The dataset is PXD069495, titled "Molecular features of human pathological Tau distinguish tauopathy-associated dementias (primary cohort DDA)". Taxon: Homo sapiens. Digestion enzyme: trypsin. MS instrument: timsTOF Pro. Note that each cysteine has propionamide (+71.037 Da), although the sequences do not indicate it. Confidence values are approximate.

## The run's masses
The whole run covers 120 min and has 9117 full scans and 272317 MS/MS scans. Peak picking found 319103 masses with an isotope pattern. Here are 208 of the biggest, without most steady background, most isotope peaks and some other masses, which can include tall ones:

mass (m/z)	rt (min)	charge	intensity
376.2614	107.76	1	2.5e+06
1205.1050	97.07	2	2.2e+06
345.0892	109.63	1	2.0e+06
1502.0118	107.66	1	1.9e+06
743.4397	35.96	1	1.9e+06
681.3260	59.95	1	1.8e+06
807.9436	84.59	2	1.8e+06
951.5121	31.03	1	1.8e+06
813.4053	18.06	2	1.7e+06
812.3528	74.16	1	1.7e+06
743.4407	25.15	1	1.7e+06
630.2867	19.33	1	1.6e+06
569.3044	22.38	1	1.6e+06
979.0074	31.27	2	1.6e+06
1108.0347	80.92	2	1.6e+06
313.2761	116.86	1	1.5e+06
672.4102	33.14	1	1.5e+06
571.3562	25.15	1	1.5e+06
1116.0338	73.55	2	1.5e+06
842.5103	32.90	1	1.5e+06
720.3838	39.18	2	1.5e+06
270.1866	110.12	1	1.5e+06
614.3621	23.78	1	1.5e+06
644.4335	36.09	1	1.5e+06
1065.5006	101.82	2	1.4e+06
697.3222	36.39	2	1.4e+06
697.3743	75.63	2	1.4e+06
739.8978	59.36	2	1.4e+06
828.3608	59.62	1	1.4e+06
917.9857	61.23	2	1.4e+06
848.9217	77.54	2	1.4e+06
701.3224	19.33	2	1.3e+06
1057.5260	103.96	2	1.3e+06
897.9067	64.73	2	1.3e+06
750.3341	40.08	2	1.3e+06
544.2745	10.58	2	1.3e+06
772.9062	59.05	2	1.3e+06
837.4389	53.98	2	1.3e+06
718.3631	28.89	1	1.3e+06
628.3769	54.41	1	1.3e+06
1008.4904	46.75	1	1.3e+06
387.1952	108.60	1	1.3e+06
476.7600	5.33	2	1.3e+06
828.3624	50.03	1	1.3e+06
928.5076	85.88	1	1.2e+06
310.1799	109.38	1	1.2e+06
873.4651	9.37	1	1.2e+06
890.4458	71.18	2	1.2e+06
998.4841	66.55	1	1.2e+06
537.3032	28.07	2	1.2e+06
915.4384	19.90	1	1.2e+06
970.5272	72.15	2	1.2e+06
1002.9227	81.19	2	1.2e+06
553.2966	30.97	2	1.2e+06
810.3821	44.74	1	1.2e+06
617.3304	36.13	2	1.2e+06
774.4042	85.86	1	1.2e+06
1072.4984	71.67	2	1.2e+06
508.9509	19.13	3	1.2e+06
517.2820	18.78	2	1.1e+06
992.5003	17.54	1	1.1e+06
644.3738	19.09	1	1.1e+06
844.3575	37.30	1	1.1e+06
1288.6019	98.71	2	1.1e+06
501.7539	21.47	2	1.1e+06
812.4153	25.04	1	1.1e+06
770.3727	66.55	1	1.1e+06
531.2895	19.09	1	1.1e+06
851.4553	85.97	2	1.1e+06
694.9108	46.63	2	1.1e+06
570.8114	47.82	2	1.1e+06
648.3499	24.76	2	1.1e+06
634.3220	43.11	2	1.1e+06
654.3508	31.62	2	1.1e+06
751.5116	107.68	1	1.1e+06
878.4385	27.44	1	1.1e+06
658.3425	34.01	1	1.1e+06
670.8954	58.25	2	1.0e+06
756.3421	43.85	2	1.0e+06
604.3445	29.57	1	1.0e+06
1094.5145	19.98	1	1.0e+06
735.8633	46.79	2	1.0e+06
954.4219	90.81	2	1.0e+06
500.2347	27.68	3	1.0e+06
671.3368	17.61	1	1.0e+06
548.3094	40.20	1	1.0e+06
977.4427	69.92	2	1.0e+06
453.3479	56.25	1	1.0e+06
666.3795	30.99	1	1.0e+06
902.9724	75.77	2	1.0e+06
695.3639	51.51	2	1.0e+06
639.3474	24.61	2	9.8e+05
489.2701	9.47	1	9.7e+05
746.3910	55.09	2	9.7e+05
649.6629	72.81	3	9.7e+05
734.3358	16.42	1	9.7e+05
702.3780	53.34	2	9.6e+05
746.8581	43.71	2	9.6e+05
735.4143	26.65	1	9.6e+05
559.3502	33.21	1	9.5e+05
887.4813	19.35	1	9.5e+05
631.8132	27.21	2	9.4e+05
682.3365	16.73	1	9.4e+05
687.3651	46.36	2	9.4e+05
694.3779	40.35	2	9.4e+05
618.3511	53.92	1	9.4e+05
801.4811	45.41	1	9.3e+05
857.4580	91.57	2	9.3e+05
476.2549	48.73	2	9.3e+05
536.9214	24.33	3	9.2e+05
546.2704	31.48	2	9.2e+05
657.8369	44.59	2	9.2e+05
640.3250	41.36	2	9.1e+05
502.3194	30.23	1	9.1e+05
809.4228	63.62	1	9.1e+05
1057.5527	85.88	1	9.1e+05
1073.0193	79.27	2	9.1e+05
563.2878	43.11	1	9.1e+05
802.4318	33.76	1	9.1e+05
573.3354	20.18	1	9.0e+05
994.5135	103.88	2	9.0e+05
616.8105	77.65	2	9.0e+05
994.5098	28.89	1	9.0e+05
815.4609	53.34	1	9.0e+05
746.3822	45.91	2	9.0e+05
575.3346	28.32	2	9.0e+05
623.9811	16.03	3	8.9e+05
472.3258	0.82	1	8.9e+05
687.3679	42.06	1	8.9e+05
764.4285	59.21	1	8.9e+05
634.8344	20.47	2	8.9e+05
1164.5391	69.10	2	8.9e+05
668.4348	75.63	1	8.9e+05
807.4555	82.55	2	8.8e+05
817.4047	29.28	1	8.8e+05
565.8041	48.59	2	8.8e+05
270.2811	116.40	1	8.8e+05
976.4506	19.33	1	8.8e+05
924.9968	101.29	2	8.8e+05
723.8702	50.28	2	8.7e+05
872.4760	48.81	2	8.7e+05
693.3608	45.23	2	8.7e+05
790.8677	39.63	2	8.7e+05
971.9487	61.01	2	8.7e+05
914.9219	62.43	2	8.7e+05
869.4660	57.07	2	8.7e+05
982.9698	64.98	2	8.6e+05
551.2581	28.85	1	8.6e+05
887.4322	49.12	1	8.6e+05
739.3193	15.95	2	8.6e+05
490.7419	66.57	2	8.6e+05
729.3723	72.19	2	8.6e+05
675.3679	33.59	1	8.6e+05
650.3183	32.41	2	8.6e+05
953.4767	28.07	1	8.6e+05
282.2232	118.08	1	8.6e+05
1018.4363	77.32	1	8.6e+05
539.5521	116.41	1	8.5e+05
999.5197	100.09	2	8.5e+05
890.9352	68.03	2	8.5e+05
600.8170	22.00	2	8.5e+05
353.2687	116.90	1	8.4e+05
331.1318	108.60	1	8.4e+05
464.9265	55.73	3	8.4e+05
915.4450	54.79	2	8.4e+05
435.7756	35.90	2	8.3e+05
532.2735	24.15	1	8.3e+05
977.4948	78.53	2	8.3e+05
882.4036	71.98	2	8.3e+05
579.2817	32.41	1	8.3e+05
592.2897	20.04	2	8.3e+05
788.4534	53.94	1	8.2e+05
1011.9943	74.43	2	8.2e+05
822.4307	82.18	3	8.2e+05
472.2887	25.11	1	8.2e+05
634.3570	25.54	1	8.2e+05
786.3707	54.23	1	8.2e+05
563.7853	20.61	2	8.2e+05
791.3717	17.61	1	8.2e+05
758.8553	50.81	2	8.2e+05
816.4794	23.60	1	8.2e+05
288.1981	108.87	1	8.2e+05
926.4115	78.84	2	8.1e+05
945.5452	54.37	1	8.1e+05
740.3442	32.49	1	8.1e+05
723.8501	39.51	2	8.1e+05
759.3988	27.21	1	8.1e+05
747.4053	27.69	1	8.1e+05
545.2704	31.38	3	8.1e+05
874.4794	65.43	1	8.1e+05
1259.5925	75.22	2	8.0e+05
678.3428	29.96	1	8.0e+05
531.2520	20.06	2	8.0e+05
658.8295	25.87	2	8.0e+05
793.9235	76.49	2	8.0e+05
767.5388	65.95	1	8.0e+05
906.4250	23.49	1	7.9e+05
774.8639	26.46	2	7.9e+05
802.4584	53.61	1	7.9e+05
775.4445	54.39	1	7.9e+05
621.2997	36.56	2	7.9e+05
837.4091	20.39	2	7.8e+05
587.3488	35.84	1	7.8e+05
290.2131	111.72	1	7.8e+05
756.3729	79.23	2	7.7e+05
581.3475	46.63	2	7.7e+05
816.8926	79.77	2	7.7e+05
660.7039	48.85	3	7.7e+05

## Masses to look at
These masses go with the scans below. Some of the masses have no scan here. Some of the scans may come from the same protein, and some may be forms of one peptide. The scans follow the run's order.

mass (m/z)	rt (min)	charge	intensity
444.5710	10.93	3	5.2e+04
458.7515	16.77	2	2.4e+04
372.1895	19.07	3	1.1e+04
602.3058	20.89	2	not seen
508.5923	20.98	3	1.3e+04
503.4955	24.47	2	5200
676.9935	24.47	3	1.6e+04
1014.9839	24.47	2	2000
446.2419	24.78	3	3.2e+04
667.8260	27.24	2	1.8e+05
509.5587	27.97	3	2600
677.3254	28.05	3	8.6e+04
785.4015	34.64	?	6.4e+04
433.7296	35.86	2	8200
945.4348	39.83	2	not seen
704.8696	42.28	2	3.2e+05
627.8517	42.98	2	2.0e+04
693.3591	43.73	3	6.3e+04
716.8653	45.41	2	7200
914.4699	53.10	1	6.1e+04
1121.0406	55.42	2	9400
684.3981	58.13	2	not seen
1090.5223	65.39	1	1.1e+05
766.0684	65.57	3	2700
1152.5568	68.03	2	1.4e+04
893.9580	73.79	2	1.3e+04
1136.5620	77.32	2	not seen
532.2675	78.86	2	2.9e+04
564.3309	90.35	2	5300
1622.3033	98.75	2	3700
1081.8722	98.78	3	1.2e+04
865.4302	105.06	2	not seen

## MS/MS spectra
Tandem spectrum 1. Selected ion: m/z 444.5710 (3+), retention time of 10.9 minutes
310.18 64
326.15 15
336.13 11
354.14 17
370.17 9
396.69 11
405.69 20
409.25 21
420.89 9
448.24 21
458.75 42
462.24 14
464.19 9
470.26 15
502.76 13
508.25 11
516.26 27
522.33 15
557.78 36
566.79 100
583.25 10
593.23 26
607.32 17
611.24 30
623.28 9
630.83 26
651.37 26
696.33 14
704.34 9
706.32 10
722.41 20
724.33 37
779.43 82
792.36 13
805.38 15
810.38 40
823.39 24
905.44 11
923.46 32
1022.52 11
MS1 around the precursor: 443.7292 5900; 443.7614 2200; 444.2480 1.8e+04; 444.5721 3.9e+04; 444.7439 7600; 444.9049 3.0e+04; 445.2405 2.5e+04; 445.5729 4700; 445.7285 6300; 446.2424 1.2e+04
Marked peaks: 310.18 -> y2, 409.25 -> y3, 522.33 -> y4, 651.37 -> y5, 722.41 -> y6, 779.43 -> y7, 458.75 -> y8²⁺, 516.26 -> y9²⁺, 566.79 -> y10²⁺, 630.83 -> y11²⁺, 420.89 -> y11³⁺, 810.38 -> b8, 405.69 -> b8²⁺, 923.46 -> b9, 462.24 -> b9²⁺, 1022.52 -> b10, 557.78 -> y10-H2O²⁺, 792.36 -> b8-H2O, 396.69 -> b8-H2O²⁺, 905.44 -> b9-H2O, 502.76 -> b10-H2O²⁺, 336.13 -> int. TDH-H2O, 354.14 -> int. TDH
Sequence: AKTDHGAEIVYK, 99%

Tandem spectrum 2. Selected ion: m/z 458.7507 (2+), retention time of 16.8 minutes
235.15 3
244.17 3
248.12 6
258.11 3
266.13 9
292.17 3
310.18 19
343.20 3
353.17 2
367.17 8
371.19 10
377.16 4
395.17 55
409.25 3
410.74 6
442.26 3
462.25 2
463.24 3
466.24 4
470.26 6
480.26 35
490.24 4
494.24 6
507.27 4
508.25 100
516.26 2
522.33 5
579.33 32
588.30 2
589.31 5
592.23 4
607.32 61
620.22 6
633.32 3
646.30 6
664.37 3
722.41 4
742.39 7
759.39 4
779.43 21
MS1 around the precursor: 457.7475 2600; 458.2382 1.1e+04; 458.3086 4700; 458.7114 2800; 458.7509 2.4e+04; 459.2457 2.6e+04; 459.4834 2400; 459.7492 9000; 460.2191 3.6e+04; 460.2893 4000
Relative to scan 1, the neutral mass is about 415.20 Da lighter. Recurring here: scan 1's y2, y3, y4, y6 and y7. Shifted by that mass: that scan's b8 to 395.17 (b4 here), b9 to 508.25 (b5 here), b10 to 607.32 (b6 here).
Marked peaks: 310.18 -> y2, 409.25 -> y3, 522.33 -> y4, 722.41 -> y6, 779.43 -> y7, 266.13 -> b3, 395.17 -> b4, 508.25 -> b5, 607.32 -> b6, 248.12 -> b3-H2O, 377.16 -> b4-H2O, 490.24 -> b5-H2O, 589.31 -> b6-H2O, 367.17 -> a4, 480.26 -> a5, 579.33 -> a6, 258.11 -> int. GAE, 371.19 -> int. GAEI
Sequence: HGAEIVYK, 99%

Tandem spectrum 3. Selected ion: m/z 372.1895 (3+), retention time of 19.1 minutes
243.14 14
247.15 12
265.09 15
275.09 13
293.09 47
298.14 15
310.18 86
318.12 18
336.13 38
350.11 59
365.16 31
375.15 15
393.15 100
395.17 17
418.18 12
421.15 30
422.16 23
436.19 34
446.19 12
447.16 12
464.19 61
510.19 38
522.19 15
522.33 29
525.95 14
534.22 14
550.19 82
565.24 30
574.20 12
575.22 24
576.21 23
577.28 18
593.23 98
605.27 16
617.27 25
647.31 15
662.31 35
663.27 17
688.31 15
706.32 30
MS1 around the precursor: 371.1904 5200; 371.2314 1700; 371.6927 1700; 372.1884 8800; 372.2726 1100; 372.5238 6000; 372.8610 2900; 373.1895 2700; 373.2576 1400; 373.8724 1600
Compared with scan 2, the neutral mass is about 198.06 Da heavier. Recurring here: that scan's y2 and y4. Moved by the same mass: that scan's b3 to 464.19 (b5 here), b4 to 593.23 (b6 here), b5 to 706.32 (b7 here).
Marked peaks: 310.18 -> y2, 522.33 -> y4, 336.13 -> b3, 393.15 -> b4, 464.19 -> b5, 593.23 -> b6, 706.32 -> b7, 318.12 -> b3-H2O, 375.15 -> b4-H2O, 575.22 -> b6-H2O, 688.31 -> b7-H2O, 565.24 -> a6
Sequence: T[-18.0106]DHGAEIVYK, 55% or TD[-18.0106]HGAEIVYK, 35%
Localization is not certain.

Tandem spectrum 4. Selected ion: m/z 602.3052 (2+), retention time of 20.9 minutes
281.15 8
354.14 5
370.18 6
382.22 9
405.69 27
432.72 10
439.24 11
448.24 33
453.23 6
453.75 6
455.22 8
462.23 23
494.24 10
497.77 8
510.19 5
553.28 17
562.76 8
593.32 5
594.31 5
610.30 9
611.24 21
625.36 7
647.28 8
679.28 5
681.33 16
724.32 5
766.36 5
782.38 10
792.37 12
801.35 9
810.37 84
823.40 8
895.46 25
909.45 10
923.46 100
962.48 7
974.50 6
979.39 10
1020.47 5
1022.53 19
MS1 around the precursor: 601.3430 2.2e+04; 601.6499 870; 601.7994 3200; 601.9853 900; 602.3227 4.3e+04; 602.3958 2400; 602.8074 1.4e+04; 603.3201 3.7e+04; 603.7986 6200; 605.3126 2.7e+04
Against scan 1, the neutral mass is about 128.10 Da lighter. Shared peaks include that scan's b8, b8²⁺, b9, b9²⁺ and b10. Moved by the same mass: scan 1's y3 to 281.15 (y2 here), y6 to 594.31 (y5 here).
Marked peaks: 281.15 -> y2, 594.31 -> y5, 553.28 -> b5, 610.30 -> b6, 681.33 -> b7, 810.37 -> b8, 405.69 -> b8²⁺, 923.46 -> b9, 462.23 -> b9²⁺, 1022.53 -> b10, 792.37 -> b8-H2O, 453.23 -> b9-H2O²⁺, 782.38 -> a8, 895.46 -> a9, 354.14 -> int. TDH
Sequence: AKTDHGAEIVY, 99%

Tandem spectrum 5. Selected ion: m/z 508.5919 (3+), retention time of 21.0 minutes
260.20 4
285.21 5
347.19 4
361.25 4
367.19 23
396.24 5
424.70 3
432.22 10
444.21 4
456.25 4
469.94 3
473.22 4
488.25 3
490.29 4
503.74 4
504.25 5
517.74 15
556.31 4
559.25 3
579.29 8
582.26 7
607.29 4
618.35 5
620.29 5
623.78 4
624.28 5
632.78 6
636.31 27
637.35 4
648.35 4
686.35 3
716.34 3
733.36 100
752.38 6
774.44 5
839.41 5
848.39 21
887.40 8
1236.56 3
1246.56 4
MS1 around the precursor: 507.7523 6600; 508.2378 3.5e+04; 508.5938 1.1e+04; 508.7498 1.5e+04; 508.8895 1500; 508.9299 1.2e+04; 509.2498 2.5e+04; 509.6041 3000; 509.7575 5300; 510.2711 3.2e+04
Marked peaks: 260.20 -> y2, 361.25 -> y3, 490.29 -> y4, 637.35 -> y5, 752.38 -> y6, 839.41 -> y7, 620.29 -> y10²⁺, 285.21 -> b2, 556.31 -> b4, 887.40 -> b7, 444.21 -> b7²⁺, 517.74 -> b8²⁺, 582.26 -> b9²⁺, 632.78 -> b10²⁺, 1246.56 -> b10-H2O, 623.78 -> b10-H2O²⁺, 624.28 -> b10-NH3²⁺
Sequence: RKPCESDFETIK, 99%
Probable co-eluting peptide: APDPGFQER [z=2] - 432.22 -> y3, 579.29 -> y4, 636.31 -> y5, 733.36 -> y6, 848.39 -> y7

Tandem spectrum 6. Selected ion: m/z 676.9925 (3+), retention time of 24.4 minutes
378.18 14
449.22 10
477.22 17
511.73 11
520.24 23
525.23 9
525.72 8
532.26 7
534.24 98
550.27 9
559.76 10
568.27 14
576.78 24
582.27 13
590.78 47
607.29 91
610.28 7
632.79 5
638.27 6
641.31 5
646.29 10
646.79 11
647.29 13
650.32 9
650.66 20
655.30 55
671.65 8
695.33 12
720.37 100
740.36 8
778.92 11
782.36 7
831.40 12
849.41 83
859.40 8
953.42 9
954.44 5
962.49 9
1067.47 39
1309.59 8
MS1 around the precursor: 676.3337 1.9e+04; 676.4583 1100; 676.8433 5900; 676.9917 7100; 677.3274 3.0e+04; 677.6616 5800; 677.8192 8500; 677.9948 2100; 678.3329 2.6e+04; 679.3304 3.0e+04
Marked peaks: 378.18 -> y3, 449.22 -> y4, 550.27 -> y5, 607.29 -> y6, 720.37 -> y7, 849.41 -> y8, 962.49 -> y9, 532.26 -> b5, 695.33 -> b6, 782.36 -> b7, 953.42 -> b9, 477.22 -> b9²⁺, 1067.47 -> b10, 534.24 -> b10²⁺, 590.78 -> b11²⁺, 1309.59 -> b12, 655.30 -> b12²⁺, 740.36 -> b14²⁺, 831.40 -> y8-H2O, 525.23 -> b10-H2O²⁺, 525.72 -> b10-NH3²⁺, 582.27 -> b11-NH3²⁺, 646.29 -> b12-H2O²⁺, 646.79 -> b12-NH3²⁺, 647.29 -> b12-NH3²⁺ M+1
Sequence: TGVHHYSGNNIELGTACGK, 99%

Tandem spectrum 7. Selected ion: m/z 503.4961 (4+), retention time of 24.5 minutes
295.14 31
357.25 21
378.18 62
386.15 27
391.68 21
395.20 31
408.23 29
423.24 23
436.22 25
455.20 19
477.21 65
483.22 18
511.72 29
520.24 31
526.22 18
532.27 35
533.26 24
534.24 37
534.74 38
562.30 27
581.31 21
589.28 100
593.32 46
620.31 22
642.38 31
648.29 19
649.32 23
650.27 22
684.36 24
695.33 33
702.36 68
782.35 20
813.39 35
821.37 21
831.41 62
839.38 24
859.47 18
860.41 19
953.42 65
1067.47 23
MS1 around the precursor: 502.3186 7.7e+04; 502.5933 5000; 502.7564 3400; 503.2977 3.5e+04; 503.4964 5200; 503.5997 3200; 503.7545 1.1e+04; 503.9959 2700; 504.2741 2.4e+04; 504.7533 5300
Against scan 6, the neutral mass is about 18.00 Da lighter. The peaks in common include scan 6's b5, b6, b7, b9, b9²⁺, b10, b10²⁺ and y3. Moved by the same mass: scan 6's y6 to 589.28, y7 to 702.36, y8 to 831.41.
Marked peaks: 378.18 -> y3, 589.28 -> y6, 295.14 -> y6²⁺, 702.36 -> y7, 831.41 -> y8, 395.20 -> b4, 532.27 -> b5, 695.33 -> b6, 782.35 -> b7, 391.68 -> b7²⁺, 839.38 -> b8, 953.42 -> b9, 477.21 -> b9²⁺, 1067.47 -> b10, 534.24 -> b10²⁺, 684.36 -> y7-H2O, 813.39 -> y8-H2O, 821.37 -> b8-H2O, 386.15 -> int. GT[-18.0106]AC, 534.74 -> b10²⁺ M+1
Sequence: TGVHHYSGNNIELGT[-18.0106]ACGK, 80%

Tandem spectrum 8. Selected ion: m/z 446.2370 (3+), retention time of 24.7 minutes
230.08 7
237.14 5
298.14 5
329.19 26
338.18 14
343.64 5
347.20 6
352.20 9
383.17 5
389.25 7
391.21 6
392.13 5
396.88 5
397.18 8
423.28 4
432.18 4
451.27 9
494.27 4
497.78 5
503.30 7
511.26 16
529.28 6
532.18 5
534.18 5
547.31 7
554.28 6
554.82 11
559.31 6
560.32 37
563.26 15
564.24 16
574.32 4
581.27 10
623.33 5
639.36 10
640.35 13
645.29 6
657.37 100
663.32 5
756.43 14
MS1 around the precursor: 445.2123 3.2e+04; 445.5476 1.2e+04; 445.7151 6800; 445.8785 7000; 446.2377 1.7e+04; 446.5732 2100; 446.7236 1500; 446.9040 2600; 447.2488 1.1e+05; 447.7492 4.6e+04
Marked peaks: 389.25 -> y3, 503.30 -> y5, 560.32 -> y6, 657.37 -> y7, 329.19 -> y7²⁺, 756.43 -> y8, 497.78 -> y10²⁺, 230.08 -> b2, 581.27 -> b5, 640.35 -> y7-NH3, 563.26 -> b5-H2O, 564.24 -> b5-NH3, 663.32 -> b6-NH3, 338.18 -> int. THV, 352.20 -> int. ITH, 383.17 -> int. PGGGN, 391.21 -> int. HVPG, 451.27 -> int. ITHV, 511.26 -> int. PGGGNK
Sequence: DNITHVPGGGNKK, 99%

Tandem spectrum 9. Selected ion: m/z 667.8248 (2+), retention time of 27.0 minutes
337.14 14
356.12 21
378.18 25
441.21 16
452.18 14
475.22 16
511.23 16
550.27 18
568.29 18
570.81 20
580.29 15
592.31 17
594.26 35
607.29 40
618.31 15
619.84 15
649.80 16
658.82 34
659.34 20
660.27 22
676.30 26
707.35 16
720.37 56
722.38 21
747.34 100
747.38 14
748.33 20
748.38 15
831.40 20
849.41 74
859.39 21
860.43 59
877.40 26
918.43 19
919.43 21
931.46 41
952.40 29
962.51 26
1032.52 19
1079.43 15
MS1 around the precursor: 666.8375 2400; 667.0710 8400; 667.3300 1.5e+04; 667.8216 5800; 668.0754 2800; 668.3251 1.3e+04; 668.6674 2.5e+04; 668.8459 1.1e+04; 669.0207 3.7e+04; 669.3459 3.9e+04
Against scan 6, the neutral mass is about 694.32 Da lighter. Recurring here: that scan's y3, y5, y6, y7 and y8.
Marked peaks: 378.18 -> y3, 550.27 -> y5, 607.29 -> y6, 720.37 -> y7, 849.41 -> y8, 831.40 -> y8-H2O, 356.12 -> b4-NH3, 658.82 -> prec-H2O²⁺
Sequence: SGNNIELGTACGK, 99%

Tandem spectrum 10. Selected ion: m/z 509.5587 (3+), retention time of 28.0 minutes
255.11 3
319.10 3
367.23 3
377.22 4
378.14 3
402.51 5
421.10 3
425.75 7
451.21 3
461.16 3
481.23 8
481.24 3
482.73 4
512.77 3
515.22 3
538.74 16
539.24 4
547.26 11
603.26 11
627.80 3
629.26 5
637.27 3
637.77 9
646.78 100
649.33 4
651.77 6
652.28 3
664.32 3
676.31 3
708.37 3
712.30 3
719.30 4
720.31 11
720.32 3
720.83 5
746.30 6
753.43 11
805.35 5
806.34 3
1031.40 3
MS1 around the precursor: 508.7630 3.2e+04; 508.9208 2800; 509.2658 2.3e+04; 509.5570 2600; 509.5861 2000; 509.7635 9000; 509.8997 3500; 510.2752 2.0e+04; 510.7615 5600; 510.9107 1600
Marked peaks: 547.26 -> y4, 676.31 -> y5, 805.35 -> y6, 481.23 -> y7²⁺, 538.74 -> y8²⁺, 603.26 -> y9²⁺, 646.78 -> y10²⁺, 720.31 -> y11²⁺, 637.77 -> y10-H2O²⁺
Sequence: SFSEDREEGWER, 99%

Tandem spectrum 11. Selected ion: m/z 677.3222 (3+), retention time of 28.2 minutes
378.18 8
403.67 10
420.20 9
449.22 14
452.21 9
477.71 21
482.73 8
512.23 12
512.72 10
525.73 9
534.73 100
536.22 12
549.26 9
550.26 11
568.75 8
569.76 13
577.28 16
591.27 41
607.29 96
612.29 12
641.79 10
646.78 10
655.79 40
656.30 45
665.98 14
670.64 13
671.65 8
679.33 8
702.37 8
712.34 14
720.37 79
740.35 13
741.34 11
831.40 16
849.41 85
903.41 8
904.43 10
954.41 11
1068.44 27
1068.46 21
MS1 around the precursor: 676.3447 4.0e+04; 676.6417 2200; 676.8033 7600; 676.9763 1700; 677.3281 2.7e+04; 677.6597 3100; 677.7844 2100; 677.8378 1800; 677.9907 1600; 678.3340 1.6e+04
Against scan 6, this peptide measures about 0.99 Da heavier. The peaks in common include scan 6's y3, y4, y5, y6, y7 and y8. Shifted by that mass, divided by the ion's charge: scan 6's b9 to 954.41, b9²⁺ to 477.71, b10 to 1068.44, b10²⁺ to 534.73, b11²⁺ to 591.27.
Marked peaks: 378.18 -> y3, 449.22 -> y4, 550.26 -> y5, 607.29 -> y6, 720.37 -> y7, 849.41 -> y8, 420.20 -> b8²⁺, 954.41 -> b9, 477.71 -> b9²⁺, 1068.44 -> b10, 534.73 -> b10²⁺, 591.27 -> b11²⁺, 655.79 -> b12²⁺, 712.34 -> b13²⁺, 702.37 -> y7-H2O, 831.40 -> y8-H2O, 741.34 -> y14-NH3²⁺, 525.73 -> b10-H2O²⁺, 646.78 -> b12-H2O²⁺, 671.65 -> prec-NH3³⁺, 656.30 -> b12²⁺ M+1
Sequence: TGVHHYSGN[+0.9840]NIELGTACGK, 90%

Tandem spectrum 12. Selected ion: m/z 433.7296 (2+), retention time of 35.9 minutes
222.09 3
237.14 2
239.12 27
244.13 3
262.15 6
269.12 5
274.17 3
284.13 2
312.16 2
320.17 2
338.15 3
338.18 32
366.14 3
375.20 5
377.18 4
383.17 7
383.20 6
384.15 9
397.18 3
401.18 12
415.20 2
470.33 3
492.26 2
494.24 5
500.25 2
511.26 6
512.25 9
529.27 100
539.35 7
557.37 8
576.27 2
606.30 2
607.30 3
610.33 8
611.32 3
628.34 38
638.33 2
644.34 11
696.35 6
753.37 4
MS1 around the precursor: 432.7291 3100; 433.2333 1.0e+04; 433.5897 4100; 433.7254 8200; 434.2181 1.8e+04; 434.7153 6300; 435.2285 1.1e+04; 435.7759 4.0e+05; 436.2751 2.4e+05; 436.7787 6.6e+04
Marked peaks: 375.20 -> y4, 529.27 -> y6, 628.34 -> y7, 383.20 -> y8²⁺, 239.12 -> b2, 338.18 -> b3, 492.26 -> b5, 606.30 -> b7, 244.13 -> y2-NH3, 415.20 -> y5-NH3, 512.25 -> y6-NH3, 611.32 -> y7-NH3, 320.17 -> b3-H2O, 269.12 -> int. PGGG, 383.17 -> int. PGGGN
Sequence: THVPGGGNK, 99%

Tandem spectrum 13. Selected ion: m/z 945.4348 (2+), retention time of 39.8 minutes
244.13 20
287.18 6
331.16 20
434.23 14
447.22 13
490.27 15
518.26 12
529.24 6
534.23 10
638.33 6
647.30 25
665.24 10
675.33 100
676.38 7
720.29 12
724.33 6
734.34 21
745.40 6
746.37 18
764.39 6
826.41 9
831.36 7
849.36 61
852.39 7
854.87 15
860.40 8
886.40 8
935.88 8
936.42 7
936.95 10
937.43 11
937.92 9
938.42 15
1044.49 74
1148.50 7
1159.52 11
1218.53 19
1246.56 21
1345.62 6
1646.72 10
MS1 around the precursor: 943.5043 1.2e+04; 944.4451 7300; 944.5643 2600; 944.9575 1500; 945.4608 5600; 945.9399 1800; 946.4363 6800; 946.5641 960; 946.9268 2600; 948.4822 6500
Marked peaks: 244.13 -> y2, 331.16 -> y3, 638.33 -> b6, 826.41 -> b8, 1345.62 -> b13, 1646.72 -> b16, 1148.50 -> y11-NH3, 936.42 -> prec-H2O²⁺
Sequence: HLSNVSSTGSIDM[+15.9949]VDSPQ, 85%

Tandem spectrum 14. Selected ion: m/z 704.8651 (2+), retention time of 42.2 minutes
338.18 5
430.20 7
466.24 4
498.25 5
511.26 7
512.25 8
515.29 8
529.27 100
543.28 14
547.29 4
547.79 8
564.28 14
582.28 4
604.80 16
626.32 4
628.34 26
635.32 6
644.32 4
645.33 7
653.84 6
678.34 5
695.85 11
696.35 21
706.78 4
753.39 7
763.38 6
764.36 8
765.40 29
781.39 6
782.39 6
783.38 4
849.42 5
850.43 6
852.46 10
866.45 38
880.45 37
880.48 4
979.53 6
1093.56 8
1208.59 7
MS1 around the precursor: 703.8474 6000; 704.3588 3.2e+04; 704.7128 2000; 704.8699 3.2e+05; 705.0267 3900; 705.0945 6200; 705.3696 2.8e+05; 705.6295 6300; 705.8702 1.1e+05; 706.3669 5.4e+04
Against scan 12, the neutral mass is about 542.27 Da heavier. The peaks in common include that scan's y6 and y7. Shifted by that mass: that scan's b2 to 781.39 (b7 here), b3 to 880.45 (b8 here).
Marked peaks: 529.27 -> y6, 628.34 -> y7, 765.40 -> y8, 866.45 -> y9, 979.53 -> y10, 1093.56 -> y11, 547.29 -> y11²⁺, 1208.59 -> y12, 604.80 -> y12²⁺, 430.20 -> b4, 543.28 -> b5, 644.32 -> b6, 781.39 -> b7, 880.45 -> b8, 512.25 -> y6-NH3, 849.42 -> y9-NH3, 626.32 -> b6-H2O, 763.38 -> b7-H2O, 764.36 -> b7-NH3, 753.39 -> a7, 695.85 -> prec-H2O²⁺, 696.35 -> prec-NH3²⁺, 338.18 -> int. THV, 466.24 -> int. NITH
Sequence: SLDNITHVPGGGNK, 99%

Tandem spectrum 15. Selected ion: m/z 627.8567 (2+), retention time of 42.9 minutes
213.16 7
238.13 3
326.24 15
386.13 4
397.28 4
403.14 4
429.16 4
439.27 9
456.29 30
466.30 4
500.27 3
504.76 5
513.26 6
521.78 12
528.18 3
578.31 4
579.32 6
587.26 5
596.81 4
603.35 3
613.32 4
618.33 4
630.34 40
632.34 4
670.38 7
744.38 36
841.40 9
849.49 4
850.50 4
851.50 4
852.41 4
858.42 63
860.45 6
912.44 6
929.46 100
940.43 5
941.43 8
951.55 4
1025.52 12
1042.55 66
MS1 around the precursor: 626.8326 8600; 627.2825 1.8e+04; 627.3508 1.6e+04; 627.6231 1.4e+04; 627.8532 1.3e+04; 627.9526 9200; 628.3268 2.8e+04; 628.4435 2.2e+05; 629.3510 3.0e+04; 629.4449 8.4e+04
Marked peaks: 456.29 -> y4, 630.34 -> y5, 744.38 -> y6, 858.42 -> y7, 929.46 -> y8, 1042.55 -> y9, 521.78 -> y9²⁺, 578.31 -> y10²⁺, 213.16 -> b2, 326.24 -> b3, 397.28 -> b4, 613.32 -> y5-NH3, 841.40 -> y7-NH3, 912.44 -> y8-NH3, 1025.52 -> y9-NH3, 513.26 -> y9-NH3²⁺, 403.14 -> int. NNC
Sequence: VILANNCPALR, 99%

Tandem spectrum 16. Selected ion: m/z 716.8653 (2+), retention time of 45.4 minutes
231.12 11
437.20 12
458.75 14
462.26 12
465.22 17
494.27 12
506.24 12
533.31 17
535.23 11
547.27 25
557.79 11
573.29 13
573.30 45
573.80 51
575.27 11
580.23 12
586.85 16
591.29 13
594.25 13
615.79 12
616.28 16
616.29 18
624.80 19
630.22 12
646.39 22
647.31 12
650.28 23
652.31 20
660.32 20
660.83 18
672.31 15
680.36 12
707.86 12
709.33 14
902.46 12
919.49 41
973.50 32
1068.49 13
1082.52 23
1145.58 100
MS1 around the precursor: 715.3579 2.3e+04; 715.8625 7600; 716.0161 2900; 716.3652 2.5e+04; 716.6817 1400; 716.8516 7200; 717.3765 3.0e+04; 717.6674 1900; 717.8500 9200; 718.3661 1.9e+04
Marked peaks: 462.26 -> y4, 533.31 -> y5, 646.39 -> y6, 919.49 -> y9, 1145.58 -> y11, 573.30 -> y11²⁺, 660.32 -> y12²⁺, 672.31 -> b6, 902.46 -> y9-NH3, 707.86 -> prec-H2O²⁺, 573.80 -> y11²⁺ M+1
Sequence: LCPEASDIATSVR, 99%

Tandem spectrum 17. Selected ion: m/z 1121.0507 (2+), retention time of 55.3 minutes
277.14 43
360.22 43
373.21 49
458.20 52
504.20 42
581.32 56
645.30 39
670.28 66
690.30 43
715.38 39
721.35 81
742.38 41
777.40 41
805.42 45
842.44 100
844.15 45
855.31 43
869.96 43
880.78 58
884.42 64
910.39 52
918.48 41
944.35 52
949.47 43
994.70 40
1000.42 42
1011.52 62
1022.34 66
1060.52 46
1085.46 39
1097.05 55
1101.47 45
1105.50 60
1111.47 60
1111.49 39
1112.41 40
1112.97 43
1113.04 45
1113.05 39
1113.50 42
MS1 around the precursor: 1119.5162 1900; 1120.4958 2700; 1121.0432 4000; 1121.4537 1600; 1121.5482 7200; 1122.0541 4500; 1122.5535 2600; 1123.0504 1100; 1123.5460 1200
Marked peaks: 373.21 -> y3, 842.44 -> y8, 777.40 -> y15²⁺, 504.20 -> b5, 884.42 -> b9, 670.28 -> b7-H2O
Sequence: YGPGEPSPVSETVVTPEAAPEK, 60%

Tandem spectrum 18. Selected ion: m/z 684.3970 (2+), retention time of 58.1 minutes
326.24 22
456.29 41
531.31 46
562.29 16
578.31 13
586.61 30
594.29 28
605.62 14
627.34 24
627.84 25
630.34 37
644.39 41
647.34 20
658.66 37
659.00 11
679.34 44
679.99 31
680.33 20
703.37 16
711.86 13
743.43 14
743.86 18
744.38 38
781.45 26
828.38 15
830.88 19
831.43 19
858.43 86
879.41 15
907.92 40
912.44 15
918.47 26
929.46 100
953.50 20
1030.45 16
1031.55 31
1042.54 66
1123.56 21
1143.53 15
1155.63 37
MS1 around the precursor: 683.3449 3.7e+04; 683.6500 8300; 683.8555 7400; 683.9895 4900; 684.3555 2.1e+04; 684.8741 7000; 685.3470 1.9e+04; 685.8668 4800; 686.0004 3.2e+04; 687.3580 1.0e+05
Against scan 15, this peptide measures about 113.08 Da heavier. Recurring here: scan 15's y4, y5, y6, y7, y8, y9 and y10²⁺. Shifted by that mass: scan 15's b2 to 326.24 (b3 here).
Marked peaks: 456.29 -> y4, 630.34 -> y5, 744.38 -> y6, 858.43 -> y7, 929.46 -> y8, 1042.54 -> y9, 1155.63 -> y10, 578.31 -> y10²⁺, 627.84 -> y11²⁺, 326.24 -> b3, 912.44 -> y8-NH3
Sequence: LVILANNCPALR, 99%

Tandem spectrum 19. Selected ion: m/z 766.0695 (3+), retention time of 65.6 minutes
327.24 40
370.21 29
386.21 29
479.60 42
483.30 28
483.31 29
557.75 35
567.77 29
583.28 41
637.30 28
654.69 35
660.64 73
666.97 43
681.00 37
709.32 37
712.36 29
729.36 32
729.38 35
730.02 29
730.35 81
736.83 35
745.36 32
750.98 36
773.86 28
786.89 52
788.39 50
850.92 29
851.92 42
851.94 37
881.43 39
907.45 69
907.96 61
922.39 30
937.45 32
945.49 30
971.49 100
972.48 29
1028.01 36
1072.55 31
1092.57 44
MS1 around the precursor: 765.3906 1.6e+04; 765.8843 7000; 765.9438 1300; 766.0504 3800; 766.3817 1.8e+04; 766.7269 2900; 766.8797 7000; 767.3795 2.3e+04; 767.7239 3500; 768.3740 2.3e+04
Marked peaks: 730.35 -> y12²⁺, 786.89 -> y13²⁺, 850.92 -> y14²⁺, 907.45 -> y15²⁺, 971.49 -> y16²⁺, 483.30 -> b5, 557.75 -> y9-NH3²⁺, 945.49 -> b17-H2O²⁺, 370.21 -> int. QLQ
Sequence: IGALQLQLSQLHEQCSSLEK, 90%

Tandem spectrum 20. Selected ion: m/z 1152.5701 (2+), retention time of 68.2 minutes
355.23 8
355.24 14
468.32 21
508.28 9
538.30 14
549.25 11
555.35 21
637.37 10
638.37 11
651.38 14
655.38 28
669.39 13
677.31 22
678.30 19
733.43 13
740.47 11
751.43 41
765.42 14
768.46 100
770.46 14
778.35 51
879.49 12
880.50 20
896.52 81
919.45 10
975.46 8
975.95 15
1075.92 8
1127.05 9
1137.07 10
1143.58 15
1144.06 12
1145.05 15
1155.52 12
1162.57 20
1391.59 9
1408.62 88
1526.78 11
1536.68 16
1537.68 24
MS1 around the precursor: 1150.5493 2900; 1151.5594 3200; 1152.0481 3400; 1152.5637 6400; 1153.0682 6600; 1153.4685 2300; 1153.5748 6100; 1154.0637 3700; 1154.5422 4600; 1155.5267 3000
Marked peaks: 549.25 -> y4, 677.31 -> y5, 778.35 -> y6, 1408.62 -> y12, 1536.68 -> y13, 975.46 -> y17²⁺, 355.24 -> b4, 468.32 -> b5, 555.35 -> b6, 669.39 -> b7, 768.46 -> b8, 896.52 -> b9, 1526.78 -> b15, 1391.59 -> y12-NH3, 651.38 -> b7-H2O, 751.43 -> b8-NH3, 879.49 -> b9-NH3, 740.47 -> a8, 1143.58 -> prec-H2O²⁺, 1144.06 -> prec-NH3²⁺, 1537.68 -> y13 M+1
Sequence: GALILSNVQPSDTMVTQCEAR, 90%

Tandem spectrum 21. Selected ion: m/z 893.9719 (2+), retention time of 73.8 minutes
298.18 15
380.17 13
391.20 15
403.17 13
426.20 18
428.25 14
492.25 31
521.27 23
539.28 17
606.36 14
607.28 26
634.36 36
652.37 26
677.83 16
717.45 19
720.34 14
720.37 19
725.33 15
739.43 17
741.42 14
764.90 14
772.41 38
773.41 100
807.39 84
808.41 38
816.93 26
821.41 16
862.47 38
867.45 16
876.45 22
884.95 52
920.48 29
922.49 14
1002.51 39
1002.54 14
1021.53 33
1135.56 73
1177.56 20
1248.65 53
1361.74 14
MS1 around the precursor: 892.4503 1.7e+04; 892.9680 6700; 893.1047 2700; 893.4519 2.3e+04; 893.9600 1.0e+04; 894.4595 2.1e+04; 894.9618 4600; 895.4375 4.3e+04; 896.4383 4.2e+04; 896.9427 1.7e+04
Marked peaks: 391.20 -> y3, 492.25 -> y4, 607.28 -> y5, 720.37 -> y6, 807.39 -> y7, 920.48 -> y8, 1021.53 -> y9, 1135.56 -> y10, 1248.65 -> y11, 1361.74 -> y12, 773.41 -> y14²⁺, 816.93 -> y15²⁺, 426.20 -> b5, 539.28 -> b6, 652.37 -> b7, 867.45 -> b9, 428.25 -> y4-CH4SO, 764.90 -> y14-NH3²⁺, 808.41 -> y15-NH3²⁺, 521.27 -> b6-H2O, 634.36 -> b7-H2O, 884.95 -> prec-H2O²⁺, 298.18 -> int. PSL
Sequence: GPSPSLLNTISLDTM[+15.9949]PK, 99%

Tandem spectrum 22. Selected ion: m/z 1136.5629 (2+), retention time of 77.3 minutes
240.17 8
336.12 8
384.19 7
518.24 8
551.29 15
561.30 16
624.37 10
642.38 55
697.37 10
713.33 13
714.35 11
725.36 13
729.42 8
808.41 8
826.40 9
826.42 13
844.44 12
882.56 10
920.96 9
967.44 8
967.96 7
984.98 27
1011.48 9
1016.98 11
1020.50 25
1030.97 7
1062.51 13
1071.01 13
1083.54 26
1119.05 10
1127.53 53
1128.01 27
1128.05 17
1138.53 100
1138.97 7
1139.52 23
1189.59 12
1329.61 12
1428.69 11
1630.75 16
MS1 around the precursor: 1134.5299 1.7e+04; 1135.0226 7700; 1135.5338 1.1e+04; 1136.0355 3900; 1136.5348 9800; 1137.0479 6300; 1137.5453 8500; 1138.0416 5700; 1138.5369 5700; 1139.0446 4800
Marked peaks: 642.38 -> y6, 729.42 -> y7, 844.44 -> y8, 1189.59 -> y11, 551.29 -> b5, 725.36 -> b7, 826.40 -> b8, 1083.54 -> b11, 1329.61 -> b13, 1428.69 -> b14, 1630.75 -> b16, 984.98 -> b19²⁺, 1020.50 -> b20²⁺, 1071.01 -> b21²⁺, 624.37 -> y6-H2O, 826.42 -> y8-H2O, 808.41 -> b8-H2O, 1011.48 -> b20-H2O²⁺, 1062.51 -> b21-NH3²⁺, 1128.05 -> prec-NH3²⁺
Sequence: HLSNVSSTGSIDMVDSPQLATL, 99%

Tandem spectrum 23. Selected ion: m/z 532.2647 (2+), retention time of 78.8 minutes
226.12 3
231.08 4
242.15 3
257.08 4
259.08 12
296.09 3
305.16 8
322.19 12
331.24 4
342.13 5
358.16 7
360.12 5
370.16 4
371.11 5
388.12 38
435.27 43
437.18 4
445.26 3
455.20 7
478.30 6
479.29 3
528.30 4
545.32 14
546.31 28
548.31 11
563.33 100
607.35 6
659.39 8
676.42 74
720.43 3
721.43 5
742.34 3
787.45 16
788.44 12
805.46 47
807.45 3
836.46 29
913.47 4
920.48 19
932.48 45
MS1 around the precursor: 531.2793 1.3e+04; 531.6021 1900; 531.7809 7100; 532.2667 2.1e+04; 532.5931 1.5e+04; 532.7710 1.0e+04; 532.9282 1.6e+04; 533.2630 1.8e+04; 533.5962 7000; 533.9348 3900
Marked peaks: -
Sequence: no reliable match

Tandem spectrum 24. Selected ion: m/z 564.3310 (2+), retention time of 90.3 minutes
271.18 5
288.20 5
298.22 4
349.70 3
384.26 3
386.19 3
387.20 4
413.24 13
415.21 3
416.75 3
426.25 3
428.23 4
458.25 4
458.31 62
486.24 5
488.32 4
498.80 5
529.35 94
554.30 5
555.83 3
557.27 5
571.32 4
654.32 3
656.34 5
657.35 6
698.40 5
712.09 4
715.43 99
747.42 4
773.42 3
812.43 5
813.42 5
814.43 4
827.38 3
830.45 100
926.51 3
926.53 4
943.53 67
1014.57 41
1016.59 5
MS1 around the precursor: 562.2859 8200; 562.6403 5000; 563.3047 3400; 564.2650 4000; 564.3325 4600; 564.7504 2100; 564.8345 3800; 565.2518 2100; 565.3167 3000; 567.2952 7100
Marked peaks: 288.20 -> y2, 458.31 -> y4, 529.35 -> y5, 715.43 -> y6, 830.45 -> y7, 943.53 -> y8, 1014.57 -> y9, 413.24 -> b4, 271.18 -> y2-NH3, 384.26 -> y3-NH3, 698.40 -> y6-NH3, 349.70 -> y6-NH3²⁺, 813.42 -> y7-NH3, 926.51 -> y8-NH3, 428.23 -> int. WAGL, 486.24 -> int. ALDW
Sequence: LALDWAGLLR, 99%

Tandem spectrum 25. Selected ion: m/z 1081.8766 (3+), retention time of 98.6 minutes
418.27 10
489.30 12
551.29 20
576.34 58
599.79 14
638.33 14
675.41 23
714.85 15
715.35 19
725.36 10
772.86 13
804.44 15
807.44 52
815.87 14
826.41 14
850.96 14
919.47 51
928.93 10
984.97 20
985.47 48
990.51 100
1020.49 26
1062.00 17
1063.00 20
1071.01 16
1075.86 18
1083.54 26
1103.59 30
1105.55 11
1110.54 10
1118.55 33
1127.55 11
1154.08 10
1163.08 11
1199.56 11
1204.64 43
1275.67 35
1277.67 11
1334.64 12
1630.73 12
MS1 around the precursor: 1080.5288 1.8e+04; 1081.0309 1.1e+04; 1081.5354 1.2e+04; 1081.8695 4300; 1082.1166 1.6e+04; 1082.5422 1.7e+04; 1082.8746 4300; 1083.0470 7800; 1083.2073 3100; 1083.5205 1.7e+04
Relative to scan 22, this peptide measures about 971.50 Da heavier. Recurring here: that scan's b5, b7, b8, b11, b16, b19²⁺, b20²⁺ and b21²⁺.
Marked peaks: 418.27 -> y4, 489.30 -> y5, 576.34 -> y6, 675.41 -> y7, 804.44 -> y8, 919.47 -> y9, 990.51 -> y10, 1103.59 -> y11, 1204.64 -> y12, 1275.67 -> y13, 807.44 -> y16²⁺, 850.96 -> y17²⁺, 551.29 -> b5, 638.33 -> b6, 725.36 -> b7, 826.41 -> b8, 1083.54 -> b11, 599.79 -> b12²⁺, 714.85 -> b14²⁺, 1630.73 -> b16, 815.87 -> b16²⁺, 984.97 -> b19²⁺, 1020.49 -> b20²⁺, 1071.01 -> b21²⁺, 1127.55 -> b22²⁺, 1163.08 -> b23²⁺, 1334.64 -> b26²⁺, 1062.00 -> b21-H2O²⁺, 1118.55 -> b22-H2O²⁺, 1154.08 -> b23-H2O²⁺, 1075.86 -> prec-H2O³⁺, 715.35 -> b14²⁺ M+1
Sequence: HLSNVSSTGSIDMVDSPQLATLADEVSASLAK, 99%

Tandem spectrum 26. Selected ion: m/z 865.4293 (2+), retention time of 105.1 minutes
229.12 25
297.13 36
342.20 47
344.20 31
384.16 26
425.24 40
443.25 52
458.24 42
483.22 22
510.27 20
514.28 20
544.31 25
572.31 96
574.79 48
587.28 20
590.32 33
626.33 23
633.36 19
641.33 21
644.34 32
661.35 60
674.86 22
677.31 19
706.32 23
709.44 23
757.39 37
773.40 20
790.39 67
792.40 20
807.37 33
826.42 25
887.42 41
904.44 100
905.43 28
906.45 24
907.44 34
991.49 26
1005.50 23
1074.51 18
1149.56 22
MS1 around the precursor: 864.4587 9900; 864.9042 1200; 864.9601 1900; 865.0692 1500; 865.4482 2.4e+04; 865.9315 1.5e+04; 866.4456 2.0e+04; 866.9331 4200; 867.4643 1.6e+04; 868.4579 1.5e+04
Marked peaks: 297.13 -> y2, 384.16 -> y3, 483.22 -> y4, 826.42 -> y7, 229.12 -> b2, 342.20 -> b3, 443.25 -> b4, 590.32 -> b5, 661.35 -> b6, 790.39 -> b7, 904.44 -> b8, 425.24 -> b4-H2O, 572.31 -> b5-H2O, 887.42 -> b8-NH3, 633.36 -> a6, 344.20 -> int. PFV, 458.24 -> int. NPFV
Sequence: DILTFAENPFVVSMF, 99%

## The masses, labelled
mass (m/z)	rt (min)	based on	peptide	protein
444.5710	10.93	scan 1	AKTDHGAEIVYK	MAPT
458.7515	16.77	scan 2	HGAEIVYK	MAPT
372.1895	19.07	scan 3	T[-18.0106]DHGAEIVYK (site uncertain)	MAPT
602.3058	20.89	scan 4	AKTDHGAEIVY	MAPT
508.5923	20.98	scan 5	RKPCESDFETIK	MAST3
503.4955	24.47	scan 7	TGVHHYSGNNIELGT[-18.0106]ACGK (uncertain)	RPL30, if the peptide is right
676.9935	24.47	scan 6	TGVHHYSGNNIELGTACGK	RPL30
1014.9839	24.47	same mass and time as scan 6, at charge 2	TGVHHYSGNNIELGTACGK	RPL30
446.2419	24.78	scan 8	DNITHVPGGGNKK	MAPT
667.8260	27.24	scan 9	SGNNIELGTACGK	RPL30
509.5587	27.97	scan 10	SFSEDREEGWER	MAST3
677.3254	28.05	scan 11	TGVHHYSGN[+0.9840]NIELGTACGK	RPL30
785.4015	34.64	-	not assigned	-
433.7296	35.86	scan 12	THVPGGGNK	MAPT
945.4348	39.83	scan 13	HLSNVSSTGSIDM[+15.9949]VDSPQ	MAPT
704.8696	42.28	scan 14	SLDNITHVPGGGNK	MAPT
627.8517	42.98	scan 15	VILANNCPALR	RPL30
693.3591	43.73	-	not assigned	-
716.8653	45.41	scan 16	LCPEASDIATSVR	RUFY1
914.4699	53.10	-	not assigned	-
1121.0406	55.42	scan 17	YGPGEPSPVSETVVTPEAAPEK (uncertain)	L1CAM, if the peptide is right
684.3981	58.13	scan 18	LVILANNCPALR	RPL30
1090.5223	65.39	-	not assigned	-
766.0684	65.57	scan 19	IGALQLQLSQLHEQCSSLEK	RUFY1
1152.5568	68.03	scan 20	GALILSNVQPSDTMVTQCEAR	L1CAM
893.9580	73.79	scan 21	GPSPSLLNTISLDTM[+15.9949]PK	MAST3
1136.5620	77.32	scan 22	HLSNVSSTGSIDMVDSPQLATL	MAPT
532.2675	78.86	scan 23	not assigned	-
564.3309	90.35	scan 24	LALDWAGLLR	MAST3
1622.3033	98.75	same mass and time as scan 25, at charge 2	HLSNVSSTGSIDMVDSPQLATLADEVSASLAK	MAPT
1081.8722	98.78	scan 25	HLSNVSSTGSIDMVDSPQLATLADEVSASLAK	MAPT
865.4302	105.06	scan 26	DILTFAENPFVVSMF	MAST3 (or a close relative)

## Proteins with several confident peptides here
- Scans 1, 2, 3, 4, 8, 12, 13, 14, 22 and 25: 10 peptides of Microtubule-associated protein tau (MAPT, P10636). These scans cover residues 673-687, 701-712 and 724-755 of its 758 residues.
- Scans 5, 10, 21, 24 and 26: 5 peptides of Microtubule-associated serine/threonine-protein kinase 3 (MAST3, O60307). These scans cover residues 360-371, 417-431, 641-650, 726-737 and 772-788 of its 1309 residues. 1 of the peptides could also come from a close relative.
- Scans 6, 9, 11, 15 and 18: 4 peptides of Large ribosomal subunit protein eL30 (RPL30, P62888). These scans cover residues 45-56 and 69-87 of its 115 residues. Scan 7 may belong here too.
- Scans 16 and 19: 2 peptides of RUN and FYVE domain-containing protein 1 (RUFY1, Q96T51). These scans cover residues 183-195 and 530-549 of its 708 residues.